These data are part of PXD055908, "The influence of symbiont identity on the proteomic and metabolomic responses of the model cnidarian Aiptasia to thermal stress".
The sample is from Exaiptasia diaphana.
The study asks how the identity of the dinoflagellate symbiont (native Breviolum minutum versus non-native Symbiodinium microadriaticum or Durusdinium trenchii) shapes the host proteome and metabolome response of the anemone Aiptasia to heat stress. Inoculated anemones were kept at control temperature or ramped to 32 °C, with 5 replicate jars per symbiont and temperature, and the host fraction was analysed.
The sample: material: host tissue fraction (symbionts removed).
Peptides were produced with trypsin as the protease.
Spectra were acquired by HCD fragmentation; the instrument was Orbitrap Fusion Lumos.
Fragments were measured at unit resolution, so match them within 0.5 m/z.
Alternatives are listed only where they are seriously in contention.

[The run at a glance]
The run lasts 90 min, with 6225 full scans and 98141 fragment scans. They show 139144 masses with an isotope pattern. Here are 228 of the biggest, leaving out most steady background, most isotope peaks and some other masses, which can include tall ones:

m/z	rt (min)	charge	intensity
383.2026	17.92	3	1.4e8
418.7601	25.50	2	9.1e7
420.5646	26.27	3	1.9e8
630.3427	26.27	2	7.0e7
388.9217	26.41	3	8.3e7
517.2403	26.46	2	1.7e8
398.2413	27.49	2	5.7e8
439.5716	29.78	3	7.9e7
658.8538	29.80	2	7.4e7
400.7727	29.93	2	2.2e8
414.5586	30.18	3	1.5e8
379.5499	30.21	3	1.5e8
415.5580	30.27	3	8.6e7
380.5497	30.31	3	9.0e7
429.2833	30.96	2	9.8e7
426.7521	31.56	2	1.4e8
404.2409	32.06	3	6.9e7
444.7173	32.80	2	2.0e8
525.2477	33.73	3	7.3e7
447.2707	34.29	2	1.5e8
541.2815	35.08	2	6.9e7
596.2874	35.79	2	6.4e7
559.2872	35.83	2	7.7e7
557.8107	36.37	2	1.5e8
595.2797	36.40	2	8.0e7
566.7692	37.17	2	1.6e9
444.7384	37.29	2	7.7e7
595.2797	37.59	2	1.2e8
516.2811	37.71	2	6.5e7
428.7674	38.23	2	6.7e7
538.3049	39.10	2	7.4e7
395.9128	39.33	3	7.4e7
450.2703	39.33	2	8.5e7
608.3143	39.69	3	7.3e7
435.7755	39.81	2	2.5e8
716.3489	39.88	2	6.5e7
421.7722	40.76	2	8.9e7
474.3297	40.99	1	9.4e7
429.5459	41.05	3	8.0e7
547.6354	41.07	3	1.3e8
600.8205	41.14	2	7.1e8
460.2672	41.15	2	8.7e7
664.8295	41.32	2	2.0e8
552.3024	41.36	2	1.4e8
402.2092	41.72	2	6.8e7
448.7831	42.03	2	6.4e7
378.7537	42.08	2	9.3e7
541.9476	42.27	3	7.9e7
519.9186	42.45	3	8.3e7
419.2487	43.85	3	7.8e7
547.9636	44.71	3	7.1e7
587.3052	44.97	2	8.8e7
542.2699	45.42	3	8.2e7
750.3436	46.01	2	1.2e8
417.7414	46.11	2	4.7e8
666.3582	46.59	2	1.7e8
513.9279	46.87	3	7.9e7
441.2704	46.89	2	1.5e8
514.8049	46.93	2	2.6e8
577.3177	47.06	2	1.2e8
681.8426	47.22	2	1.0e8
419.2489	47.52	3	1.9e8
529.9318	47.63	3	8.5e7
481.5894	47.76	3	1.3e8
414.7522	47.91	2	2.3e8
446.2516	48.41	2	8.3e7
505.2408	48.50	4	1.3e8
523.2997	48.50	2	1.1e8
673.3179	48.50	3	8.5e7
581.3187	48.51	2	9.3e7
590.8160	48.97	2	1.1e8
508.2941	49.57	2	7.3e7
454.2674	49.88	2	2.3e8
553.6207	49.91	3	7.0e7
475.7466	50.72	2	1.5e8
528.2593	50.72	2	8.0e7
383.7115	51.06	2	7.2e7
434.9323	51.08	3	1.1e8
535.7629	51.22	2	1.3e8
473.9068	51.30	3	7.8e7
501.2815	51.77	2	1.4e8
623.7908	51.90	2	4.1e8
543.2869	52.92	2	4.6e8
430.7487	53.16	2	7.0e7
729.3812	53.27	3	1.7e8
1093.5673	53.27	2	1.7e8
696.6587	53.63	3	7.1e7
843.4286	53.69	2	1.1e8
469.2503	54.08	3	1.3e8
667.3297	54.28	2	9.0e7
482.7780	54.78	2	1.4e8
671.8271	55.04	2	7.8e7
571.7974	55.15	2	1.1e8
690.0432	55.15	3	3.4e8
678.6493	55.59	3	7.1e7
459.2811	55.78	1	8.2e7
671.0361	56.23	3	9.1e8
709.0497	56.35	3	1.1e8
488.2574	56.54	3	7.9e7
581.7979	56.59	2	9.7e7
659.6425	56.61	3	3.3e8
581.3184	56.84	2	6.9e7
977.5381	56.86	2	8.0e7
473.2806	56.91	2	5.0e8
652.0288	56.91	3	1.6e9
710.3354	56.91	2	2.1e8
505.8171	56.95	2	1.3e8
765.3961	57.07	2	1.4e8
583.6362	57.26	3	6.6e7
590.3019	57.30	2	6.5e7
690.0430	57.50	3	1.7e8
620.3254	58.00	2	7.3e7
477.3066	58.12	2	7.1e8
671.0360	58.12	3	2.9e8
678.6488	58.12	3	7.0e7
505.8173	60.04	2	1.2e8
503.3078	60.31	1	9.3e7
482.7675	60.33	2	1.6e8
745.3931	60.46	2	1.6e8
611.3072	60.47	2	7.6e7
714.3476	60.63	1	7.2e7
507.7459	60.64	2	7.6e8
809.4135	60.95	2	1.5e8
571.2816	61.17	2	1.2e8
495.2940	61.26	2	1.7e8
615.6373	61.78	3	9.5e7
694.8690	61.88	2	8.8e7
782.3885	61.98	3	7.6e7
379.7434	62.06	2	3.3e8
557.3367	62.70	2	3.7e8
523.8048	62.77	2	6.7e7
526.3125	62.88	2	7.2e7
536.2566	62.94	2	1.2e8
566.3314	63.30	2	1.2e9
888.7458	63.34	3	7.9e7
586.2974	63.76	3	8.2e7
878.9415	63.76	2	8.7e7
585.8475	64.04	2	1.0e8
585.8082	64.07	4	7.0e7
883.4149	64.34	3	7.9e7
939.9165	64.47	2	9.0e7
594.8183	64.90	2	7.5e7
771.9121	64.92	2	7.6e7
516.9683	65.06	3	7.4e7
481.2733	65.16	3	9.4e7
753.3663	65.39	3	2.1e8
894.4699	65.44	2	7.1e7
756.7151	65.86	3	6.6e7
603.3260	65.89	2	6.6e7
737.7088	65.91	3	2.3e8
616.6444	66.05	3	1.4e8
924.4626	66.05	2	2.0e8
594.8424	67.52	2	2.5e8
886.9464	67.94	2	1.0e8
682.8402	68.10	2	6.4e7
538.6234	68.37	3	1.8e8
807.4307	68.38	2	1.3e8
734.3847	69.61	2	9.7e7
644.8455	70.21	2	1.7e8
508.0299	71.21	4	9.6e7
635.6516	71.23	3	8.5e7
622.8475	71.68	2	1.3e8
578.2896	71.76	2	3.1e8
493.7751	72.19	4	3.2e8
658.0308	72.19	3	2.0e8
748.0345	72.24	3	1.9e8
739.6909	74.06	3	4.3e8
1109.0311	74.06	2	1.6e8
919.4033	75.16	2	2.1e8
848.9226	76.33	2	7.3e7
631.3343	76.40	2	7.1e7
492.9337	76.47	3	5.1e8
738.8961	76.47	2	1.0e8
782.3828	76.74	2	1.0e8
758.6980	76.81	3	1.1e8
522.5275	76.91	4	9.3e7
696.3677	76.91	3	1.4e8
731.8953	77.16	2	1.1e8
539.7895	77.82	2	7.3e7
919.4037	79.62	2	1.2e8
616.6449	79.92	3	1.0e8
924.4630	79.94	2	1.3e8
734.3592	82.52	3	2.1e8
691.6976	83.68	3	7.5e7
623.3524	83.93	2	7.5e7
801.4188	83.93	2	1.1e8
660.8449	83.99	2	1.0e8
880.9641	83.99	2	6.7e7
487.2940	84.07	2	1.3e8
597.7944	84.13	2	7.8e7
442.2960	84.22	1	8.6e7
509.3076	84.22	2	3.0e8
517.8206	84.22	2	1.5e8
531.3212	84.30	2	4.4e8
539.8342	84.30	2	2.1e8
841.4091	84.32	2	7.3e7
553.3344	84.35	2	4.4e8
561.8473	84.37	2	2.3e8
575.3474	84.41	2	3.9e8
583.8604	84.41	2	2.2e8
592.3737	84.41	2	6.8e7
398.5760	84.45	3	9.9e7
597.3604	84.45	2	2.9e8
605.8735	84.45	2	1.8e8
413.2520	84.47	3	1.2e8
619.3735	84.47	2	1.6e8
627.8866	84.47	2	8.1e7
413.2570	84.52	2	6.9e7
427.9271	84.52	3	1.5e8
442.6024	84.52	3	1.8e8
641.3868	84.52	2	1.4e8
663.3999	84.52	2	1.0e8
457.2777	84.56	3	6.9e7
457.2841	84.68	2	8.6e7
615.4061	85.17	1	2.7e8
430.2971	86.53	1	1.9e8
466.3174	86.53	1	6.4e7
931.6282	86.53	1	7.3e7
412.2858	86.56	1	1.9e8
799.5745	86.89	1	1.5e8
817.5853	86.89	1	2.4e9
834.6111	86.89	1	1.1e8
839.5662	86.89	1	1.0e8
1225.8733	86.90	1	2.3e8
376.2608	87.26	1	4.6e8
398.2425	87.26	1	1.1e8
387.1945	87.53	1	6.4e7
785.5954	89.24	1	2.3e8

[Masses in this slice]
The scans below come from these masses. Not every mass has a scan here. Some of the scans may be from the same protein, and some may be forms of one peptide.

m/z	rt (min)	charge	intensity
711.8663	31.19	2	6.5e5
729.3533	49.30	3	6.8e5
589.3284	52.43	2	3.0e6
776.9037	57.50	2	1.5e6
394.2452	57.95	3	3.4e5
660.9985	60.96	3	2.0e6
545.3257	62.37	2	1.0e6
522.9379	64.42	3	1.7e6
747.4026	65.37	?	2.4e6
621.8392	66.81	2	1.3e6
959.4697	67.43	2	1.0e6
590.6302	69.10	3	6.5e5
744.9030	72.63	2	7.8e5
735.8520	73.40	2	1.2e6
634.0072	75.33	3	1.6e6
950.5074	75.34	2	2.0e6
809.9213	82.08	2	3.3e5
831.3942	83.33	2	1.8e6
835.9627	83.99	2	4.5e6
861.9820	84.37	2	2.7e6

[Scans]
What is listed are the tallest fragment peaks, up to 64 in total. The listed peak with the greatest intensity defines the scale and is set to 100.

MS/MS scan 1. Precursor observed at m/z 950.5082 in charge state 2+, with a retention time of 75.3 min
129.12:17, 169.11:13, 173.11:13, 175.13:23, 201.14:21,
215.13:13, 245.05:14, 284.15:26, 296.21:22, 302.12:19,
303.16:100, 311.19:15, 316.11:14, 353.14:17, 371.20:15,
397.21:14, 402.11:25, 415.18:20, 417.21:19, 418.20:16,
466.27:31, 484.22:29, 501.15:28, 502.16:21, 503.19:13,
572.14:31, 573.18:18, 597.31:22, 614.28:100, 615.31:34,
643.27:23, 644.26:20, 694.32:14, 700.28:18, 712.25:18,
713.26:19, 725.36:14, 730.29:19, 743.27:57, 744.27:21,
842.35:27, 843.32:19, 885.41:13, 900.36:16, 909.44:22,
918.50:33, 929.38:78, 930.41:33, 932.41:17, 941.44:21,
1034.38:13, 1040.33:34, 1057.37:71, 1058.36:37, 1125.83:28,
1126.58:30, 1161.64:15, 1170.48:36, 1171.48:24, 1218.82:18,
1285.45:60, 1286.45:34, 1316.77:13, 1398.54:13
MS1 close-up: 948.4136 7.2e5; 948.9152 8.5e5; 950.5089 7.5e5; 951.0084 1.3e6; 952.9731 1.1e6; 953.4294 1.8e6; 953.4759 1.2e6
Interpreted peaks: 175.13 [y1 +R], 303.16 [y2 +Q], 614.28 [y5 +PVD], 743.27 [y6 +E], 842.35 [y7 +V], 929.38 [y8 +S], 1057.37 [y9 +Q], 1170.48 [y10 +I], 1285.45 [y11 +D], 643.27 [y11++], 1398.54 [y12 +I], 201.14 [b2 +LS], 415.18 [b4 +IT], 730.29 [b7 +SID], 725.36 [y6-H2O], 296.21 [b3-H2O], 397.21 [b4-H2O], 484.22 [b5-H2O], 712.25 [b7-H2O], 173.11 [a2], 597.31 [b6-H2O or y5-NH3], 1040.33 [b10-H2O or y9-NH3], 941.44 [prec-H2O++], 744.27 [y6 isotope], 930.41 [y8 isotope], 1058.36 [y9 isotope], 1171.48 [y10 isotope], 1286.45 [y11 isotope]
Sequences that fit:
* LSITSIDIQSVEPVDQR | confident
Source protein: Major vault protein (A0A913Y779)

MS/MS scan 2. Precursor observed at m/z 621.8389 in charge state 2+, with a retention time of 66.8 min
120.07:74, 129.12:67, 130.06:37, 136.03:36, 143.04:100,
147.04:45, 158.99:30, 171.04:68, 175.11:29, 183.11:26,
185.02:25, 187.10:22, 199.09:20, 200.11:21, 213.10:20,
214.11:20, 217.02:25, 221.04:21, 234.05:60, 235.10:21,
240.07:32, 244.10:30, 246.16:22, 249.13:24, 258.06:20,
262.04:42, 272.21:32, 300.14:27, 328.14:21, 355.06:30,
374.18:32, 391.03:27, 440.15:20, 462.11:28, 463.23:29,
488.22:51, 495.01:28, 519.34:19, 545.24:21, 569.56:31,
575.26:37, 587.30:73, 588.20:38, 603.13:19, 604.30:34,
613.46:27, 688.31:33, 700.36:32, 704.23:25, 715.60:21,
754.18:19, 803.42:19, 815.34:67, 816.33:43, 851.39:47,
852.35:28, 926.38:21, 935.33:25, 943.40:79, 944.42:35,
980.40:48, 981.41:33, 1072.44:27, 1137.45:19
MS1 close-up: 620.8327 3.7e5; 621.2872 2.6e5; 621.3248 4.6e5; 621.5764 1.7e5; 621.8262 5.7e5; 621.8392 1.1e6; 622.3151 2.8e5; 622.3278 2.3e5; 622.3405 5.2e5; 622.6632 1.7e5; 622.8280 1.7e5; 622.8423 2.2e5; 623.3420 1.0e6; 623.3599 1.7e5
Interpreted peaks: 147.04 [y1 +K], 374.18 [y3 +NL], 488.22 [y4 +N], 587.30 [y5 +V], 700.36 [y6 +I], 815.34 [y7 +D], 943.40 [y8 +Q], 1072.44 [y9 +E], 171.04 [b2 +GL], 300.14 [b3 +E], 129.12 [y1-H2O], 463.23 [y8-H2O++], 851.39 [b8-H2O], 143.04 [a2], 272.21 [a3], 588.20 [y5 isotope], 816.33 [y7 isotope], 944.42 [y8 isotope]
Sequences that fit:
* GLEQDIVNNLK | confident
Source protein: Intersectin-1-like (A0A913YJZ4)

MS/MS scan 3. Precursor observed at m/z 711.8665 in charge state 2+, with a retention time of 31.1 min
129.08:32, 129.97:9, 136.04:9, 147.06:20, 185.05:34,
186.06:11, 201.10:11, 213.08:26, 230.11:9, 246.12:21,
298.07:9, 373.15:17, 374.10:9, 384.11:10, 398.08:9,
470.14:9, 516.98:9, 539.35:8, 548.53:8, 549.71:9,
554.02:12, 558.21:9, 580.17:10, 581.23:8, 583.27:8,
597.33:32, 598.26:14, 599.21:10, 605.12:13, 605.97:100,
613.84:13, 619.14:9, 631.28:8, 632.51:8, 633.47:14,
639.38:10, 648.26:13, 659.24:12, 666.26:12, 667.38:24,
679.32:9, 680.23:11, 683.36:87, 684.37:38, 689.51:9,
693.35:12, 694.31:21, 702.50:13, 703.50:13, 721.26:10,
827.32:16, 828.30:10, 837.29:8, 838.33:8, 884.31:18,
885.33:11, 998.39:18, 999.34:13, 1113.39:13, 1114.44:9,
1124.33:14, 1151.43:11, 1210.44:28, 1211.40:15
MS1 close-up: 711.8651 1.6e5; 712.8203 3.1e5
Interpreted peaks: 147.06 [y1 +K], 373.15 [y3 +PE], 558.21 [y5 +AN], 659.24 [y6 +T], 827.32 [y8 +PA], 884.31 [y9 +G], 998.39 [y10 +N], 1113.39 [y11 +D], 1210.44 [y12 +P], 605.97 [y12++], 213.08 [b2 +VI], 693.35 [b7], 129.08 [y1-H2O], 470.14 [y4-NH3], 185.05 [a2], 828.30 [y8 isotope], 885.33 [y9 isotope], 999.34 [y10 isotope], 1114.44 [y11 isotope], 1211.40 [y12 isotope]
Sequences that fit:
* VIPDNGPATANPEK | confident
Source protein: 2-oxoglutarate dehydrogenase complex component E1 (A0A913WWV5)

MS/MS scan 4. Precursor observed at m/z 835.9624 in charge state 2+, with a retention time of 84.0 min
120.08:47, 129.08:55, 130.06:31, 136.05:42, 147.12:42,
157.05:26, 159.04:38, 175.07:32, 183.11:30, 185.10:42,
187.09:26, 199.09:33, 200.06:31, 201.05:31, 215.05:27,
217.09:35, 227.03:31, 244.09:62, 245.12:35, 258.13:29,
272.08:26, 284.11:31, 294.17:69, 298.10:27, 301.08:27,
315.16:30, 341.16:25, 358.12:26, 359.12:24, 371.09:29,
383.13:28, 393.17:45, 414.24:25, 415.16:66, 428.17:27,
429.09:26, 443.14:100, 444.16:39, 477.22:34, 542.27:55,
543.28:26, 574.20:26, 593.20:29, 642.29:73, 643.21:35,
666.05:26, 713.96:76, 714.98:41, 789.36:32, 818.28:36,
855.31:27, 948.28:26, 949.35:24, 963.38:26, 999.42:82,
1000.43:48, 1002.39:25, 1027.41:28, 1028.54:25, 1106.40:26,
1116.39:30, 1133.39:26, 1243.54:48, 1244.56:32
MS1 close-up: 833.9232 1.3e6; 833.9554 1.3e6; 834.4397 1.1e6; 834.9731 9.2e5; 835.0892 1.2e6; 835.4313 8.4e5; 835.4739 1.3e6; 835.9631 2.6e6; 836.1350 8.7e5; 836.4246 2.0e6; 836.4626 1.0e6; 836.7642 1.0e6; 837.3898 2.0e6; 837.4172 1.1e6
Interpreted peaks: 147.12 [y1 +K], 642.29 [y6], 789.36 [y7 +F], 999.42 [y9 +PL], 574.20 [y10++ +F], 1243.54 [y11 +P], 185.10 [b2 +LA], 428.17 [b4 +QD], 129.08 [y1-H2O], 341.16 [y3-H2O], 157.05 [a2], 120.08 [immonium F], 643.21 [y6 isotope], 1000.43 [y9 isotope], 1244.56 [y11 isotope]
Sequences that fit:
* LAQDPFPLFPGEVLK | confident
Source protein: Major vault protein (A0A913Y779)

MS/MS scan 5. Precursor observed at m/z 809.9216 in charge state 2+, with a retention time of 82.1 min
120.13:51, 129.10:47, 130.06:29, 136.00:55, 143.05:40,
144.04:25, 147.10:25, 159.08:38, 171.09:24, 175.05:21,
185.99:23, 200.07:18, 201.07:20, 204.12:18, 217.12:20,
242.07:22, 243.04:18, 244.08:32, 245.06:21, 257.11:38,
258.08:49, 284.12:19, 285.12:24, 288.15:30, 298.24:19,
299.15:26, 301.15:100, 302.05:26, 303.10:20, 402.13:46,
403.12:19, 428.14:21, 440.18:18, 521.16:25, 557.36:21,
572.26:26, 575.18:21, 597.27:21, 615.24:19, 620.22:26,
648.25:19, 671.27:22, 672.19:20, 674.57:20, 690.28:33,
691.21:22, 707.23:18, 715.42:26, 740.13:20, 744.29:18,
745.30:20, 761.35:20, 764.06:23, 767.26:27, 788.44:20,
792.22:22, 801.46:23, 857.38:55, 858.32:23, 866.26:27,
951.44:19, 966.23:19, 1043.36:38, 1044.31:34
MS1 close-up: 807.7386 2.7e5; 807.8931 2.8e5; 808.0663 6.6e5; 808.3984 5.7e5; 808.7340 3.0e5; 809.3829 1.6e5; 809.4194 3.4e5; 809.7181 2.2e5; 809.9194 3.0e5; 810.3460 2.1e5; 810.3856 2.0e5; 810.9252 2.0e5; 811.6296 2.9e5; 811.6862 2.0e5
Interpreted peaks: 147.10 [y1 +K], 204.12 [y2 +G], 301.15 [y3 +P], 402.13 [y4 +T], 572.26 [y6 +GL], 671.27 [y7 +V], 857.38 [y9 +GE], 1043.36 [y10 +W], 171.09 [b2 +GL], 299.15 [b3 +Q], 428.14 [b4 +E], 575.18 [b5 +F], 761.35 [b6 +W], 129.10 [y1-H2O], 185.99 [y2-H2O], 284.12 [y3-NH3], 744.29 [b6-NH3], 143.05 [a2], 120.13 [immonium F], 159.08 [immonium W], 858.32 [y9 isotope]
Sequences that fit:
* GLQEFWGEVGLTPGK with an M+1 precursor | confident
Source protein: EF-hand domain-containing protein (A0A913XE07)

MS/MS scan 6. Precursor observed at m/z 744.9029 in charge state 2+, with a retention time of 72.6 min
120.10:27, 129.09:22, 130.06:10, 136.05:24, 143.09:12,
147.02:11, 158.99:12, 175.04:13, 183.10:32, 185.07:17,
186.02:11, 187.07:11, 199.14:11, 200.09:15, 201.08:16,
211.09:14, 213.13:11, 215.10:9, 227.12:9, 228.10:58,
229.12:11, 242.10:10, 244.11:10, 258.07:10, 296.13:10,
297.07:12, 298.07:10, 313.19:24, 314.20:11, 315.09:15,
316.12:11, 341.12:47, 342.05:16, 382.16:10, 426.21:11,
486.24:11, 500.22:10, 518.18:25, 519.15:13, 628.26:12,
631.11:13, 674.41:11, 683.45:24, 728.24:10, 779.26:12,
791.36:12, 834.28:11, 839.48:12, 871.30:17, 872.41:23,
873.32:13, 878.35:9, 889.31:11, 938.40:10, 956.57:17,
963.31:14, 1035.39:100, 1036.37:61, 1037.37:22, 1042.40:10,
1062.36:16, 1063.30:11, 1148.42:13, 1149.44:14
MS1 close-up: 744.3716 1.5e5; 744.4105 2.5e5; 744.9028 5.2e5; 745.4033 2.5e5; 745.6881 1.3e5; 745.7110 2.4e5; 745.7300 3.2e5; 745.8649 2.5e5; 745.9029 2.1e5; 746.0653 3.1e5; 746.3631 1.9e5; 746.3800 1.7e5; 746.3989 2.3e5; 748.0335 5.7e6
Interpreted peaks: 147.02 [y1 +K], 518.18 [y4 +LEE], 791.36 [y7 +SGE], 938.40 [y8 +F], 1035.39 [y9 +P], 1148.42 [y10 +I], 228.10 [b3 +GAV], 341.12 [b4 +I], 258.07 [y2-H2O], 500.22 [y4-H2O], 200.09 [a3], 313.19 [a4], 426.21 [a5], 129.09 [b2 or y1-H2O], 120.10 [immonium F], 1036.37 [y9 isotope]
Sequences that fit:
* GAVIIPFSGELEEK | confident
Source protein: Obg-like ATPase 1 (A0A913XJW9)

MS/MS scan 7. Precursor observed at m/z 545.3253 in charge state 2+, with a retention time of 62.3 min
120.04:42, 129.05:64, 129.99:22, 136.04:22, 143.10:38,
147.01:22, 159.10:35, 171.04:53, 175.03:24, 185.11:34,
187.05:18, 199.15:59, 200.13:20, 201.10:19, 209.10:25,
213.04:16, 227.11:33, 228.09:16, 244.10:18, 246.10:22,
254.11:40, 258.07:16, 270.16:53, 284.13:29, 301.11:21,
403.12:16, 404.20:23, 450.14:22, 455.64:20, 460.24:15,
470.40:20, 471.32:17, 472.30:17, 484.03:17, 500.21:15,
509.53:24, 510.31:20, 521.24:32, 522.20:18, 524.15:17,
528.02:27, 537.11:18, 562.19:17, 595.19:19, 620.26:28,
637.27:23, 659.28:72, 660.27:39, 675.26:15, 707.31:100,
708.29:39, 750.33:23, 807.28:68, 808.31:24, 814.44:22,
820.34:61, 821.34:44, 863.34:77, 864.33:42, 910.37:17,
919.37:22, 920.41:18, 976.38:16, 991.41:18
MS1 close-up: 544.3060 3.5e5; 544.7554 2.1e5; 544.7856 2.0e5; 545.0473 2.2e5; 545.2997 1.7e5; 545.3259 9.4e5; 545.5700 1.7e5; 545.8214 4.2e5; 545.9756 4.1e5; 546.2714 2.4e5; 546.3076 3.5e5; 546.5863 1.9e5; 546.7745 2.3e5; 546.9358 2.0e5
Interpreted peaks: 175.03 [y1 +R], 450.14 [y4 +GAF], 521.24 [y5 +A], 620.26 [y6 +V], 707.31 [y7 +S], 820.34 [y8 +I], 919.37 [y9 +V], 460.24 [y9++], 171.04 [b2 +VA], 270.16 [b3 +V], 750.33 [b9-H2O], 143.10 [a2], 120.04 [immonium F], 708.29 [y7 isotope]
Sequences that fit:
* VAVISVAGAFR | confident
Source protein: GB1/RHD3-type G domain-containing protein (A0A913WUE1)

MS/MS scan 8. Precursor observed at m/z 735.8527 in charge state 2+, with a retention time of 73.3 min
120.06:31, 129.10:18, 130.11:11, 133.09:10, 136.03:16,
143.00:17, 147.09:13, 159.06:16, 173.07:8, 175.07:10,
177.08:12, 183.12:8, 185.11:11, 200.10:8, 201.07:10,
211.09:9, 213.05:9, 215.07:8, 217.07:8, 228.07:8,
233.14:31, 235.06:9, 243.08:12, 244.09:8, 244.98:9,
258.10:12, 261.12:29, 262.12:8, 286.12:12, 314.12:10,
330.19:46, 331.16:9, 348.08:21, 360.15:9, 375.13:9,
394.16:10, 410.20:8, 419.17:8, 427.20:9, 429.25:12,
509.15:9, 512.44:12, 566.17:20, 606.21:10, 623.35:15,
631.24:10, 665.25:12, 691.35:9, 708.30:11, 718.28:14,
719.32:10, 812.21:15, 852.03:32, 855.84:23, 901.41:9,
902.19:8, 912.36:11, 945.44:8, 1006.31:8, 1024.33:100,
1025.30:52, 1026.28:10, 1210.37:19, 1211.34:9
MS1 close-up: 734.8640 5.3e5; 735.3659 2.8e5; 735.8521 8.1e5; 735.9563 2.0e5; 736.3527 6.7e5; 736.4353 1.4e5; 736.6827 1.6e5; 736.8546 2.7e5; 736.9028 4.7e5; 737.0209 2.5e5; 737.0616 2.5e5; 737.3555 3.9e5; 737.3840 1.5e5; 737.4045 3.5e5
Interpreted peaks: 147.09 [y1 +K], 394.16 [y3 +SC[+57.0215]], 509.15 [y4 +D], 566.17 [y5 +G], 665.25 [y6 +V], 812.21 [y7 +F], 1024.33 [y9 +PD], 1210.37 [y11 +SV], 261.12 [b2 +IF], 348.08 [b3 +S], 129.10 [y1-H2O], 243.08 [b2-H2O], 330.19 [b3-H2O], 429.25 [b4-H2O], 233.14 [a2], 419.17 [a4], 631.24 [a6], 120.06 [immonium F], 1025.30 [y9 isotope], 1211.34 [y11 isotope]
Sequences that fit:
* IFSVPDFVGDSC[+57.0215]K | confident
Source protein: Major vault protein (A0A913Y779)

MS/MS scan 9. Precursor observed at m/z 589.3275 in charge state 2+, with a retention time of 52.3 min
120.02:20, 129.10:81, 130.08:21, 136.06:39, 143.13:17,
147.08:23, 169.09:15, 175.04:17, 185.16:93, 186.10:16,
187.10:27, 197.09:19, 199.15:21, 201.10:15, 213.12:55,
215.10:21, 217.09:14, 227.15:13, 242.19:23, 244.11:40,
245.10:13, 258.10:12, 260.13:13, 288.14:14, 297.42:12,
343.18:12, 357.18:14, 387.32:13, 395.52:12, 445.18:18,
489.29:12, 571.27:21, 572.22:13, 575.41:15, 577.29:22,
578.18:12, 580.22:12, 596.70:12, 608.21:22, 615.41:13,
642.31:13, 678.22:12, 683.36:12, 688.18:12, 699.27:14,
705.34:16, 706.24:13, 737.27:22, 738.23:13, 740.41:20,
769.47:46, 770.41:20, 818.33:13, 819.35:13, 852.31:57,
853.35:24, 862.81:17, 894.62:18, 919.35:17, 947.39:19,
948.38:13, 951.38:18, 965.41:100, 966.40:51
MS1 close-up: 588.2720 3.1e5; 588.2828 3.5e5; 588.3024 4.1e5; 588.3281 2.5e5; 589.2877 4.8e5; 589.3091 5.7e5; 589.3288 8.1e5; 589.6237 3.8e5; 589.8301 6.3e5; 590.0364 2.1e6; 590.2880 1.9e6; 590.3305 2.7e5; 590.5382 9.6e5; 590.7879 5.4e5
Interpreted peaks: 147.08 [y1 +K], 260.13 [y2 +I], 445.18 [y4 +GQ], 608.21 [y5 +Y], 737.27 [y6 +E], 852.31 [y7 +D], 965.41 [y8 +I], 213.12 [b2 +VI], 129.10 [y1-H2O], 947.39 [y8-H2O], 185.16 [a2], 705.34 [a6], 580.22 [prec-H2O++], 136.06 [immonium Y], 738.23 [y6 isotope], 853.35 [y7 isotope], 966.40 [y8 isotope]
Sequences that fit:
* VIIDEYGQIK | confident
Source protein: Major vault protein (A0A913Y779)

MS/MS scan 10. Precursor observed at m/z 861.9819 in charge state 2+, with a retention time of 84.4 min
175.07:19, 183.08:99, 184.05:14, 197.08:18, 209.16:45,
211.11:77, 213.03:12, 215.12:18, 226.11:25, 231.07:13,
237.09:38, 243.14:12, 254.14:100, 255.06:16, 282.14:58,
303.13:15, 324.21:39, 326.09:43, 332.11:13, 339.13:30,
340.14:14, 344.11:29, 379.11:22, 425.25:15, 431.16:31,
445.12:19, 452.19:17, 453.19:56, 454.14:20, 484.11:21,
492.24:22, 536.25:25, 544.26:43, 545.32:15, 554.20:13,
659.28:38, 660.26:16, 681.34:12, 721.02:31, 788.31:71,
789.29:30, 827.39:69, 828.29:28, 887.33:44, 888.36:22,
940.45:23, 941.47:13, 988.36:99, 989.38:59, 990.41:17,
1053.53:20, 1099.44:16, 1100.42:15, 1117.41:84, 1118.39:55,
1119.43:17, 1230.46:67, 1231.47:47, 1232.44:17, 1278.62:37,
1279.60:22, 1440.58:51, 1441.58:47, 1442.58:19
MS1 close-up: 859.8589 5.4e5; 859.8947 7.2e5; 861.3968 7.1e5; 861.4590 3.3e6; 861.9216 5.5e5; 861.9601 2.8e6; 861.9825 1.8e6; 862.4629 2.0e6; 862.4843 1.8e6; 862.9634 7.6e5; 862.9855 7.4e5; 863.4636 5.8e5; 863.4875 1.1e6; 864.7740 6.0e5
Interpreted peaks: 827.39 [y7], 940.45 [y8 +L], 1053.53 [y9 +L], 1278.62 [y11 +PQ], 215.12 [b2 +[+42.0106]-AT], 344.11 [b3 +E], 445.12 [b4 +T], 197.08 [b2-H2O], 326.09 [b3-H2O], 828.29 [y7 isotope], 941.47 [y8 isotope], 1279.60 [y11 isotope]
Sequences that fit:
* [+42.0106]-ATETPQLLPLELIDK | fairly confident
Source protein: U6 snRNA-associated Sm-like protein LSm5 (LSM5, A0A913XKV9)

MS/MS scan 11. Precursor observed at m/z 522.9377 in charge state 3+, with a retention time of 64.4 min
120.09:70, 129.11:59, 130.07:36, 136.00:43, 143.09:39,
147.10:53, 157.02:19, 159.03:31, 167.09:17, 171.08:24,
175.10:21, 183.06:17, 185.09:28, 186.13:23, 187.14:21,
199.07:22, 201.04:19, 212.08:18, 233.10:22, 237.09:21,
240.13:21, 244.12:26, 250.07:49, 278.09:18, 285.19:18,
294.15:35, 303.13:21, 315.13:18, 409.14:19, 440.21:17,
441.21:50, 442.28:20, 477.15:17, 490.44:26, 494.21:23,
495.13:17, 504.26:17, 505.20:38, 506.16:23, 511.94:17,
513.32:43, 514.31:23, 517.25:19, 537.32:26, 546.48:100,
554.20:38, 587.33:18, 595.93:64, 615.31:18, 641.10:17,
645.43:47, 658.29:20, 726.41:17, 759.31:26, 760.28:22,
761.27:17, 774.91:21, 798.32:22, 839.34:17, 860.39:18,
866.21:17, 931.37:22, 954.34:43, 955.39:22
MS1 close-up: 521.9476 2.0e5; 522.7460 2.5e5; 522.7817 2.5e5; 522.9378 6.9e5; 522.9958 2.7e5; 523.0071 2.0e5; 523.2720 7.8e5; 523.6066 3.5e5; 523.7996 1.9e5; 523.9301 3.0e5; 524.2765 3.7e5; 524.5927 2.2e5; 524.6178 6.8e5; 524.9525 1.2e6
Interpreted peaks: 147.10 [y1 +K], 294.15 [y2 +F], 441.21 [y3 +F], 554.20 [y4 +I], 839.34 [y7 +GDI], 954.34 [y8 +D], 546.48 [y9++ +H], 595.93 [y10++ +V], 645.43 [y11++ +V], 278.09 [b2 +NY], 129.11 [y1-H2O], 250.07 [a2], 537.32 [y9-H2O++ or y4-NH3], 120.09 [immonium F], 136.00 [immonium Y], 442.28 [y3 isotope], 955.39 [y8 isotope]
Sequences that fit:
* NYVVHDGDIIFFK | confident
Source protein: Obg-like ATPase 1 (A0A913XJW9)

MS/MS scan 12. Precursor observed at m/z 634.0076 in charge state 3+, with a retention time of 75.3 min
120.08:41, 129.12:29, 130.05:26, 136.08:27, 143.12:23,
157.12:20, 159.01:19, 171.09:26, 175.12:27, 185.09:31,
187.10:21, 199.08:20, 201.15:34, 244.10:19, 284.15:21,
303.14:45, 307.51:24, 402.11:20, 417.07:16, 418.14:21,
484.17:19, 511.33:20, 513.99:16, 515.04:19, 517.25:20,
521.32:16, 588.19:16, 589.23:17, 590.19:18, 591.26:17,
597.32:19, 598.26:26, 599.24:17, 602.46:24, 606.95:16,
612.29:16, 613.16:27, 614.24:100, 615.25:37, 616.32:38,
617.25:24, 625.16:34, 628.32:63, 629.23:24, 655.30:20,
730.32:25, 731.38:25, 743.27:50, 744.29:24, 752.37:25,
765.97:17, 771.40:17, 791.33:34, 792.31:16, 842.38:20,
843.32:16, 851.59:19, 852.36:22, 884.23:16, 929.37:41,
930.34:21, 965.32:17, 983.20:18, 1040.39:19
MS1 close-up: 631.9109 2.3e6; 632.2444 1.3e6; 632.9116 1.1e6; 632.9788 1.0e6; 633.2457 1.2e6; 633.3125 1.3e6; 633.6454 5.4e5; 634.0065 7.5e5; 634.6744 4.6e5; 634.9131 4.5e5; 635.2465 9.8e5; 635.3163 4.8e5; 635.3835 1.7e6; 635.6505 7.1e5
The same neutral mass as scan 1, at another charge and at about the same time. Recurring here: scan 1's b2, b7, y1, y2, y5, y6, y7 and y8.
Interpreted peaks: 175.12 [y1 +R], 303.14 [y2 +Q], 418.14 [y3 +D], 517.25 [y4 +V], 614.24 [y5 +P], 743.27 [y6 +E], 842.38 [y7 +V], 929.37 [y8 +S], 201.15 [b2 +LS], 730.32 [b7], 484.17 [b5-H2O], 597.32 [b6-H2O or y5-NH3], 628.32 [prec-H2O+++], 744.29 [y6 isotope], 930.34 [y8 isotope]
Sequences that fit:
* LSITSIDIQSVEPVDQR | confident
Source protein: Major vault protein (A0A913Y779)

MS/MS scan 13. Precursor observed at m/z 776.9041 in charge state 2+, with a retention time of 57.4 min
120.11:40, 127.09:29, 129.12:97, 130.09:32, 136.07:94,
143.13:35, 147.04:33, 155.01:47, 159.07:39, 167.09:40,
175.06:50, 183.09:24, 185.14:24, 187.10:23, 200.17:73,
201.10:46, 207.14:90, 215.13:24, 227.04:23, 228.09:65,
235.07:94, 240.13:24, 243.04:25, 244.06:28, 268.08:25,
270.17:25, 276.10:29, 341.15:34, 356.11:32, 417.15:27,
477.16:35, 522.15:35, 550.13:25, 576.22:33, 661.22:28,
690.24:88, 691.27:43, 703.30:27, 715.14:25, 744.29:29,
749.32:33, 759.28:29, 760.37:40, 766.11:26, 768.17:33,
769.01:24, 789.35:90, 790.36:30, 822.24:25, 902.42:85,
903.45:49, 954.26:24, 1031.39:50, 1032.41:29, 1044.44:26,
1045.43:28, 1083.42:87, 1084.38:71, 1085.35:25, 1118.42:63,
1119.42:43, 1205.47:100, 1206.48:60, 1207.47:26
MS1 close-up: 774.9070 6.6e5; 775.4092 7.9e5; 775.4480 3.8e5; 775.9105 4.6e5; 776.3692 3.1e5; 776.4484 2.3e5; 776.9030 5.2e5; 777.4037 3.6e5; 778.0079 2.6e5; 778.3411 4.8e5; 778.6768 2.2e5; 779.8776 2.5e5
Interpreted peaks: 175.06 [y1 +R], 276.10 [y2 +T], 477.16 [y4 +NS], 576.22 [y5 +V], 690.24 [y6 +N], 789.35 [y7 +V], 902.42 [y8 +L], 1031.39 [y9 +E], 1118.42 [y10 +S], 1205.47 [y11 +S], 235.07 [b2 +AY], 522.15 [b5 +LSS], 417.15 [b4-H2O], 207.14 [a2], 768.17 [prec-H2O++], 136.07 [immonium Y], 691.27 [y6 isotope], 790.36 [y7 isotope], 903.45 [y8 isotope], 1032.41 [y9 isotope], 1119.42 [y10 isotope], 1206.48 [y11 isotope]
Sequences that fit:
* AYLSSELVNVNSTR | confident
Source protein: Fibronectin type-III domain-containing protein (A0A913X8C0)

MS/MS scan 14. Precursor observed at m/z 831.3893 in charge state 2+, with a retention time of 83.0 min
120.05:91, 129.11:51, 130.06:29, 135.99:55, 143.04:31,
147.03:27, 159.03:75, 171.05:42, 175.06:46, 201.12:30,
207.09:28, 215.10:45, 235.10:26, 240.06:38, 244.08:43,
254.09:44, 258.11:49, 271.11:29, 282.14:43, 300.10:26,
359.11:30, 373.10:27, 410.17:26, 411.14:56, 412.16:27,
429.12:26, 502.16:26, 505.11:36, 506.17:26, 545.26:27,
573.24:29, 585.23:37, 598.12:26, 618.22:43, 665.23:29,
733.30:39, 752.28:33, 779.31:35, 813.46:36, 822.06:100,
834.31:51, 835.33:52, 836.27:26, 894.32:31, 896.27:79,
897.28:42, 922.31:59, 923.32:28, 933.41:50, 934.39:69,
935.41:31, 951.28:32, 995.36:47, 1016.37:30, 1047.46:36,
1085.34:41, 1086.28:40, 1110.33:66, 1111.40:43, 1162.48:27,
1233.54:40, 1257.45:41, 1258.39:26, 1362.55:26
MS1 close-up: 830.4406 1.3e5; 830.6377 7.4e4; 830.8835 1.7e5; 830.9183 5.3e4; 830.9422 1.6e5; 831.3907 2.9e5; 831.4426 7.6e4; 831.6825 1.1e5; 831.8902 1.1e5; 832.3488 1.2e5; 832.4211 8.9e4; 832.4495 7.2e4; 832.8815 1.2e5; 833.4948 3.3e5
Interpreted peaks: 147.03 [y1 +K], 505.11 [y4 +NED], 618.22 [y5 +L], 733.30 [y6 +D], 896.27 [y7 +Y], 995.36 [y8 +V], 1110.33 [y9 +D], 1257.45 [y10 +F], 171.05 [b2 +LG], 258.11 [b3 +S], 373.10 [y3-H2O], 240.06 [b3-H2O], 143.04 [a2], 1016.37 [a9], 822.06 [prec-H2O++], 120.05 [immonium F], 135.99 [immonium Y], 897.28 [y7 isotope], 1111.40 [y9 isotope], 1258.39 [y10 isotope]
Sequences that fit:
* LGSFFDVYDLNEDK | confident
Source protein: EF-hand domain-containing protein (A0A913XE07)

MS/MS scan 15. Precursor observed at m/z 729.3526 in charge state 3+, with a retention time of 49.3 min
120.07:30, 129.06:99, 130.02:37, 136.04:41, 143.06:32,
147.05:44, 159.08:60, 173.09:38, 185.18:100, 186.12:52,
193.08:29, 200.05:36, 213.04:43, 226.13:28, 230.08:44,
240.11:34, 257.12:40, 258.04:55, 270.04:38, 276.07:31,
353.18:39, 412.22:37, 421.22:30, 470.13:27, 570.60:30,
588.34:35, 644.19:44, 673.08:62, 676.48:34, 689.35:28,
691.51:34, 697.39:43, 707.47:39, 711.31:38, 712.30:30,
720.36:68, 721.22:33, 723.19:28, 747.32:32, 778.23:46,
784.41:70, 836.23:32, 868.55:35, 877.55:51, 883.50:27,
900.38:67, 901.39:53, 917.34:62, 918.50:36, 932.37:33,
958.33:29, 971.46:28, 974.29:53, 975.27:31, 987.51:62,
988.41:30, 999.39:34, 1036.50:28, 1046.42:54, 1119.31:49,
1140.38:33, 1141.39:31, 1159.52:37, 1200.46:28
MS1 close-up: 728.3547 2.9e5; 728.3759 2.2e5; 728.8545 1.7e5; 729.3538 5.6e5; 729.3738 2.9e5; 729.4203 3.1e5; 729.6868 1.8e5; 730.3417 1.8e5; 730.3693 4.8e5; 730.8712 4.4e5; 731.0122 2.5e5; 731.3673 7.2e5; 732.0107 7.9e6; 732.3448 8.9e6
Interpreted peaks: 147.05 [y1 +K], 276.07 [y2 +E], 778.23 [y7], 1140.38 [y11], 570.60 [y11++], 784.41 [y16++], 877.55 [y17++ +W], 987.51 [y19++ +GY], 213.04 [b2 +LV], 270.04 [b3 +G], 1046.42 [b10], 1200.46 [b12 +GP], 129.06 [y1-H2O], 421.22 [y3-H2O], 958.33 [b9-NH3], 185.18 [a2], 723.19 [prec-H2O+++], 136.04 [immonium Y], 159.08 [immonium W]
Sequences that fit:
* LVGYWGQNGAGPAHGPANYEK | confident
Source protein: chitinase (A0A913XAW0)

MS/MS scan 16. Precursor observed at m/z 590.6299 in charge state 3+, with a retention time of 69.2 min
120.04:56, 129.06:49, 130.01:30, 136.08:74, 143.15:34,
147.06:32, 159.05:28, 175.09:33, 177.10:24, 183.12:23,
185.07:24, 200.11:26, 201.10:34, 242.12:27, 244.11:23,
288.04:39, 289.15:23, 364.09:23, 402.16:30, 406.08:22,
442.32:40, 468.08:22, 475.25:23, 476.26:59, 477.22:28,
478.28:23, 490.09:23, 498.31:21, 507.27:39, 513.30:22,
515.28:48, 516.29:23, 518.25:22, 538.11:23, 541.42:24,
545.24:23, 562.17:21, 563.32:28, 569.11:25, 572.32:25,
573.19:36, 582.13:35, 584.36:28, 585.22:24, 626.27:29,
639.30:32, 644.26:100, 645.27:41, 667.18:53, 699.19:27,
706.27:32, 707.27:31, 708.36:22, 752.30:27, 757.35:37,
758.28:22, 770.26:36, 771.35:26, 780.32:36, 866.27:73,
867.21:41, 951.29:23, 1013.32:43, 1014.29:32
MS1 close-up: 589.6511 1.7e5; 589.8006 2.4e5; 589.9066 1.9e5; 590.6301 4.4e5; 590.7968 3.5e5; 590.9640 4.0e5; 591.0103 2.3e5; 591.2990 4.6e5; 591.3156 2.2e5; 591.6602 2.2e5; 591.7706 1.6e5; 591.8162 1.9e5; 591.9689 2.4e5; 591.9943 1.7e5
Interpreted peaks: 175.09 [y1 +R], 402.16 [y3 +LN], 515.28 [y4 +L], 644.26 [y5 +E], 757.35 [y6 +I], 200.11 [b3++ +FGH[+57.0215]], 699.19 [b5 +WN], 770.26 [b6 +A], 1013.32 [b8 +NE], 507.27 [b8++], 626.27 [y5-H2O], 752.30 [b6-H2O], 177.10 [a2], 498.31 [b8-H2O++ or y4-NH3], 120.04 [immonium F], 159.05 [immonium W], 645.27 [y5 isotope], 758.28 [y6 isotope], 1014.29 [b8 isotope]
Sequences that fit:
* FGH[+57.0215]WNANEIELLNR | tentative
* [+57.0215]-FGHWNANEIELLNR | doubtful
Source protein: Obg-like ATPase 1 (A0A913XJW9), if the peptide is right

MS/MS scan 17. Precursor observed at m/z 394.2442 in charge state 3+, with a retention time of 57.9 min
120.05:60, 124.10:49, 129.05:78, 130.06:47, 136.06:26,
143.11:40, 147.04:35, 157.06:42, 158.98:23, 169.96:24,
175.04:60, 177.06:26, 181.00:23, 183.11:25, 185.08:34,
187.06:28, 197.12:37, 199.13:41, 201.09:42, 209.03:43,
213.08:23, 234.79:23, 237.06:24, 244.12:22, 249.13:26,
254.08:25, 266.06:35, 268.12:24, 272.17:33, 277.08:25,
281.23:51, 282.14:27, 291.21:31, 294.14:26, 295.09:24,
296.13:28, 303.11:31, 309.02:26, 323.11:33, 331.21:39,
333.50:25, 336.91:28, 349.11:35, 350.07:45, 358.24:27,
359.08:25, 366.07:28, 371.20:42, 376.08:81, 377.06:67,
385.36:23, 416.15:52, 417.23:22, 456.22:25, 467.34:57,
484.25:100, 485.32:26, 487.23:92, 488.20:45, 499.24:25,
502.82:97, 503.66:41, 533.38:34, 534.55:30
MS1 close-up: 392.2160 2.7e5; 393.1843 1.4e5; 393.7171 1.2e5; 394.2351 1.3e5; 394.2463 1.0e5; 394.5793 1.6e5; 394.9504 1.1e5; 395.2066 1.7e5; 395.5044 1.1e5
Interpreted peaks: 175.04 [y1 +R], 303.11 [y2 +Q], 416.15 [y3 +L], 487.23 [y4 +A], 244.12 [y4++], 349.11 [y6++ +PI], 533.38 [y9++ +VRL], 371.20 [b3 +DVR], 484.25 [b4 +L], 291.21 [b5++ +P], 157.06 [y1-H2O], 187.06 [a2], 456.22 [a4], 485.32 [b4 isotope]
Sequences that fit:
* DVRLPIALQR | confident
Source protein: Band 7 domain-containing protein (A0A913YX86)

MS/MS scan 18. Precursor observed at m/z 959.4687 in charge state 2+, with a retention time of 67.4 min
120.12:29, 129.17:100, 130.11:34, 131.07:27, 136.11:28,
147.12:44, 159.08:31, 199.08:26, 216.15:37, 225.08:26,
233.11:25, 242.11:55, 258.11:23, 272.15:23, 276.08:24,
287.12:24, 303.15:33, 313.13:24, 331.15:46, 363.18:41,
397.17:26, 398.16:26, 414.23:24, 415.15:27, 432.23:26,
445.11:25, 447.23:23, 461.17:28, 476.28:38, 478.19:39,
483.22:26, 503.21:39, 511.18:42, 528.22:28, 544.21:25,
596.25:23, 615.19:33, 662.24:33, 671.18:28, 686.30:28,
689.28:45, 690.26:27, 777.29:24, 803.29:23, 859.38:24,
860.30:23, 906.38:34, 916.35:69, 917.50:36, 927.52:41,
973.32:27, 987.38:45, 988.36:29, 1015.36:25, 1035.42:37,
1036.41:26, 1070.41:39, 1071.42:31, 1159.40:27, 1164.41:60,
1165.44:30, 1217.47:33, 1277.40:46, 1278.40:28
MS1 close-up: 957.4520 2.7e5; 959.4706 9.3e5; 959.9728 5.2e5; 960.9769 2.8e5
Interpreted peaks: 147.12 [y1 +K], 276.08 [y2 +E], 363.18 [y3 +S], 476.28 [y4 +I], 662.24 [y6 +SV], 777.29 [y7 +D], 906.38 [y8 +E], 1035.42 [y9 +E], 1164.41 [y10 +E], 1277.40 [y11 +L], 242.11 [b2 +IQ], 528.22 [b5 +GND], 129.17 [y1-H2O], 258.11 [y2-H2O], 225.08 [b2-NH3], 511.18 [b5-NH3], 1036.41 [y9 isotope], 1165.44 [y10 isotope], 1278.40 [y11 isotope]
Sequences that fit:
* IQGNDILEEEDSVISEK | confident
Source protein: Fibronectin type-III domain-containing protein (A0A913X8C0)

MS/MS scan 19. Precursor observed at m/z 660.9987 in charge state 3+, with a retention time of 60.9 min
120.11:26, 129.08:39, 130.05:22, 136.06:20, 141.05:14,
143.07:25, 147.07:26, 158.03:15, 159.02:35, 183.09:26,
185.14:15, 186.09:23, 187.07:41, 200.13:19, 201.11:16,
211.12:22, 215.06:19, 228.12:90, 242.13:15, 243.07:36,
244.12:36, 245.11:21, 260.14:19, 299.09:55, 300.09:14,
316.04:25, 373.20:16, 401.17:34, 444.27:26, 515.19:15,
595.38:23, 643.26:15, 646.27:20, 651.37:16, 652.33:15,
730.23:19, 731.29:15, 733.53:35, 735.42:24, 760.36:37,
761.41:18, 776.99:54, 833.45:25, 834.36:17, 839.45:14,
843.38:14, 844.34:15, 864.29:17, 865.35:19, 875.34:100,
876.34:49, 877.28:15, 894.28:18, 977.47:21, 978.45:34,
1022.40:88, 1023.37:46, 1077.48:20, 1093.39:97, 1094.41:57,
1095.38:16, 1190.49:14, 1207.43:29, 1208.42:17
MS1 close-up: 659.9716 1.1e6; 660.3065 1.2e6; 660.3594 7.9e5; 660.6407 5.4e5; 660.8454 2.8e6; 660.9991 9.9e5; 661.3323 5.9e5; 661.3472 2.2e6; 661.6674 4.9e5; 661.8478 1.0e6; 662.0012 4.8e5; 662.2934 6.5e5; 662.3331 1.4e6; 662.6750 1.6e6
Interpreted peaks: 147.07 [y1 +K], 595.38 [y10++], 733.53 [y12++ +FE], 776.99 [y13++ +S], 833.45 [y14++ +L], 187.07 [b2 +DA], 316.04 [b3 +E], 129.08 [y1-H2O], 159.02 [a2], 120.11 [immonium F]
Sequences that fit:
* DAELSFESEQNKLEITK | fairly confident
Source protein: Major vault protein (A0A913Y779)

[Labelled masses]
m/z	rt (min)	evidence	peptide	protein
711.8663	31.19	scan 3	VIPDNGPATANPEK	2-oxoglutarate dehydrogenase complex component E1 (A0A913WWV5)
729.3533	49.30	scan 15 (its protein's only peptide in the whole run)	LVGYWGQNGAGPAHGPANYEK	chitinase (A0A913XAW0) (rests on one peptide)
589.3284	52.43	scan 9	VIIDEYGQIK	Major vault protein (A0A913Y779)
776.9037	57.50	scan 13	AYLSSELVNVNSTR	Fibronectin type-III domain-containing protein (A0A913X8C0)
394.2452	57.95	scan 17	DVRLPIALQR	Band 7 domain-containing protein (A0A913YX86)
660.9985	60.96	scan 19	DAELSFESEQNKLEITK	Major vault protein (A0A913Y779)
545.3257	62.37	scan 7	VAVISVAGAFR	GB1/RHD3-type G domain-containing protein (A0A913WUE1)
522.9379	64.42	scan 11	NYVVHDGDIIFFK	Obg-like ATPase 1 (A0A913XJW9)
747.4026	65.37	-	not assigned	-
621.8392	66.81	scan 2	GLEQDIVNNLK	Intersectin-1-like (A0A913YJZ4)
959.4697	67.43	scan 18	IQGNDILEEEDSVISEK	Fibronectin type-III domain-containing protein (A0A913X8C0)
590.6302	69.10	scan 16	FGH[+57.0215]WNANEIELLNR (uncertain)	Obg-like ATPase 1 (A0A913XJW9), if the peptide is right
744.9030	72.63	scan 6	GAVIIPFSGELEEK	Obg-like ATPase 1 (A0A913XJW9)
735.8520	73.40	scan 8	IFSVPDFVGDSC[+57.0215]K	Major vault protein (A0A913Y779)
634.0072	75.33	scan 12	LSITSIDIQSVEPVDQR	Major vault protein (A0A913Y779)
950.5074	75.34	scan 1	LSITSIDIQSVEPVDQR	Major vault protein (A0A913Y779)
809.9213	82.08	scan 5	GLQEFWGEVGLTPGK with an M+1 precursor	EF-hand domain-containing protein (A0A913XE07)
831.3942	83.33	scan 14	LGSFFDVYDLNEDK	EF-hand domain-containing protein (A0A913XE07)
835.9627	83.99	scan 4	LAQDPFPLFPGEVLK	Major vault protein (A0A913Y779)
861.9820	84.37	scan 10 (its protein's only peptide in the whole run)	[+42.0106]-ATETPQLLPLELIDK	LSM5 (rests on one peptide)

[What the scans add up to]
- Scans 1, 4, 8, 9, 12 and 19: 5 peptides of Major vault protein (A0A913Y779). These scans cover residues 103-112, 122-136, 594-606, 656-672 and 790-806 of its 848 residues.
- Scans 5 and 14: 2 peptides of EF-hand domain-containing protein (A0A913XE07). These scans cover residues 15-28 and 59-73 of its 192 residues.
- Scans 6 and 11: 2 peptides of Obg-like ATPase 1 (A0A913XJW9). These scans cover residues 256-269 and 373-385 of its 399 residues. Scan 16 may belong here too.
- Scans 13 and 18: 2 peptides of Fibronectin type-III domain-containing protein (A0A913X8C0). These scans cover residues 25-38 and 108-124 of its 446 residues.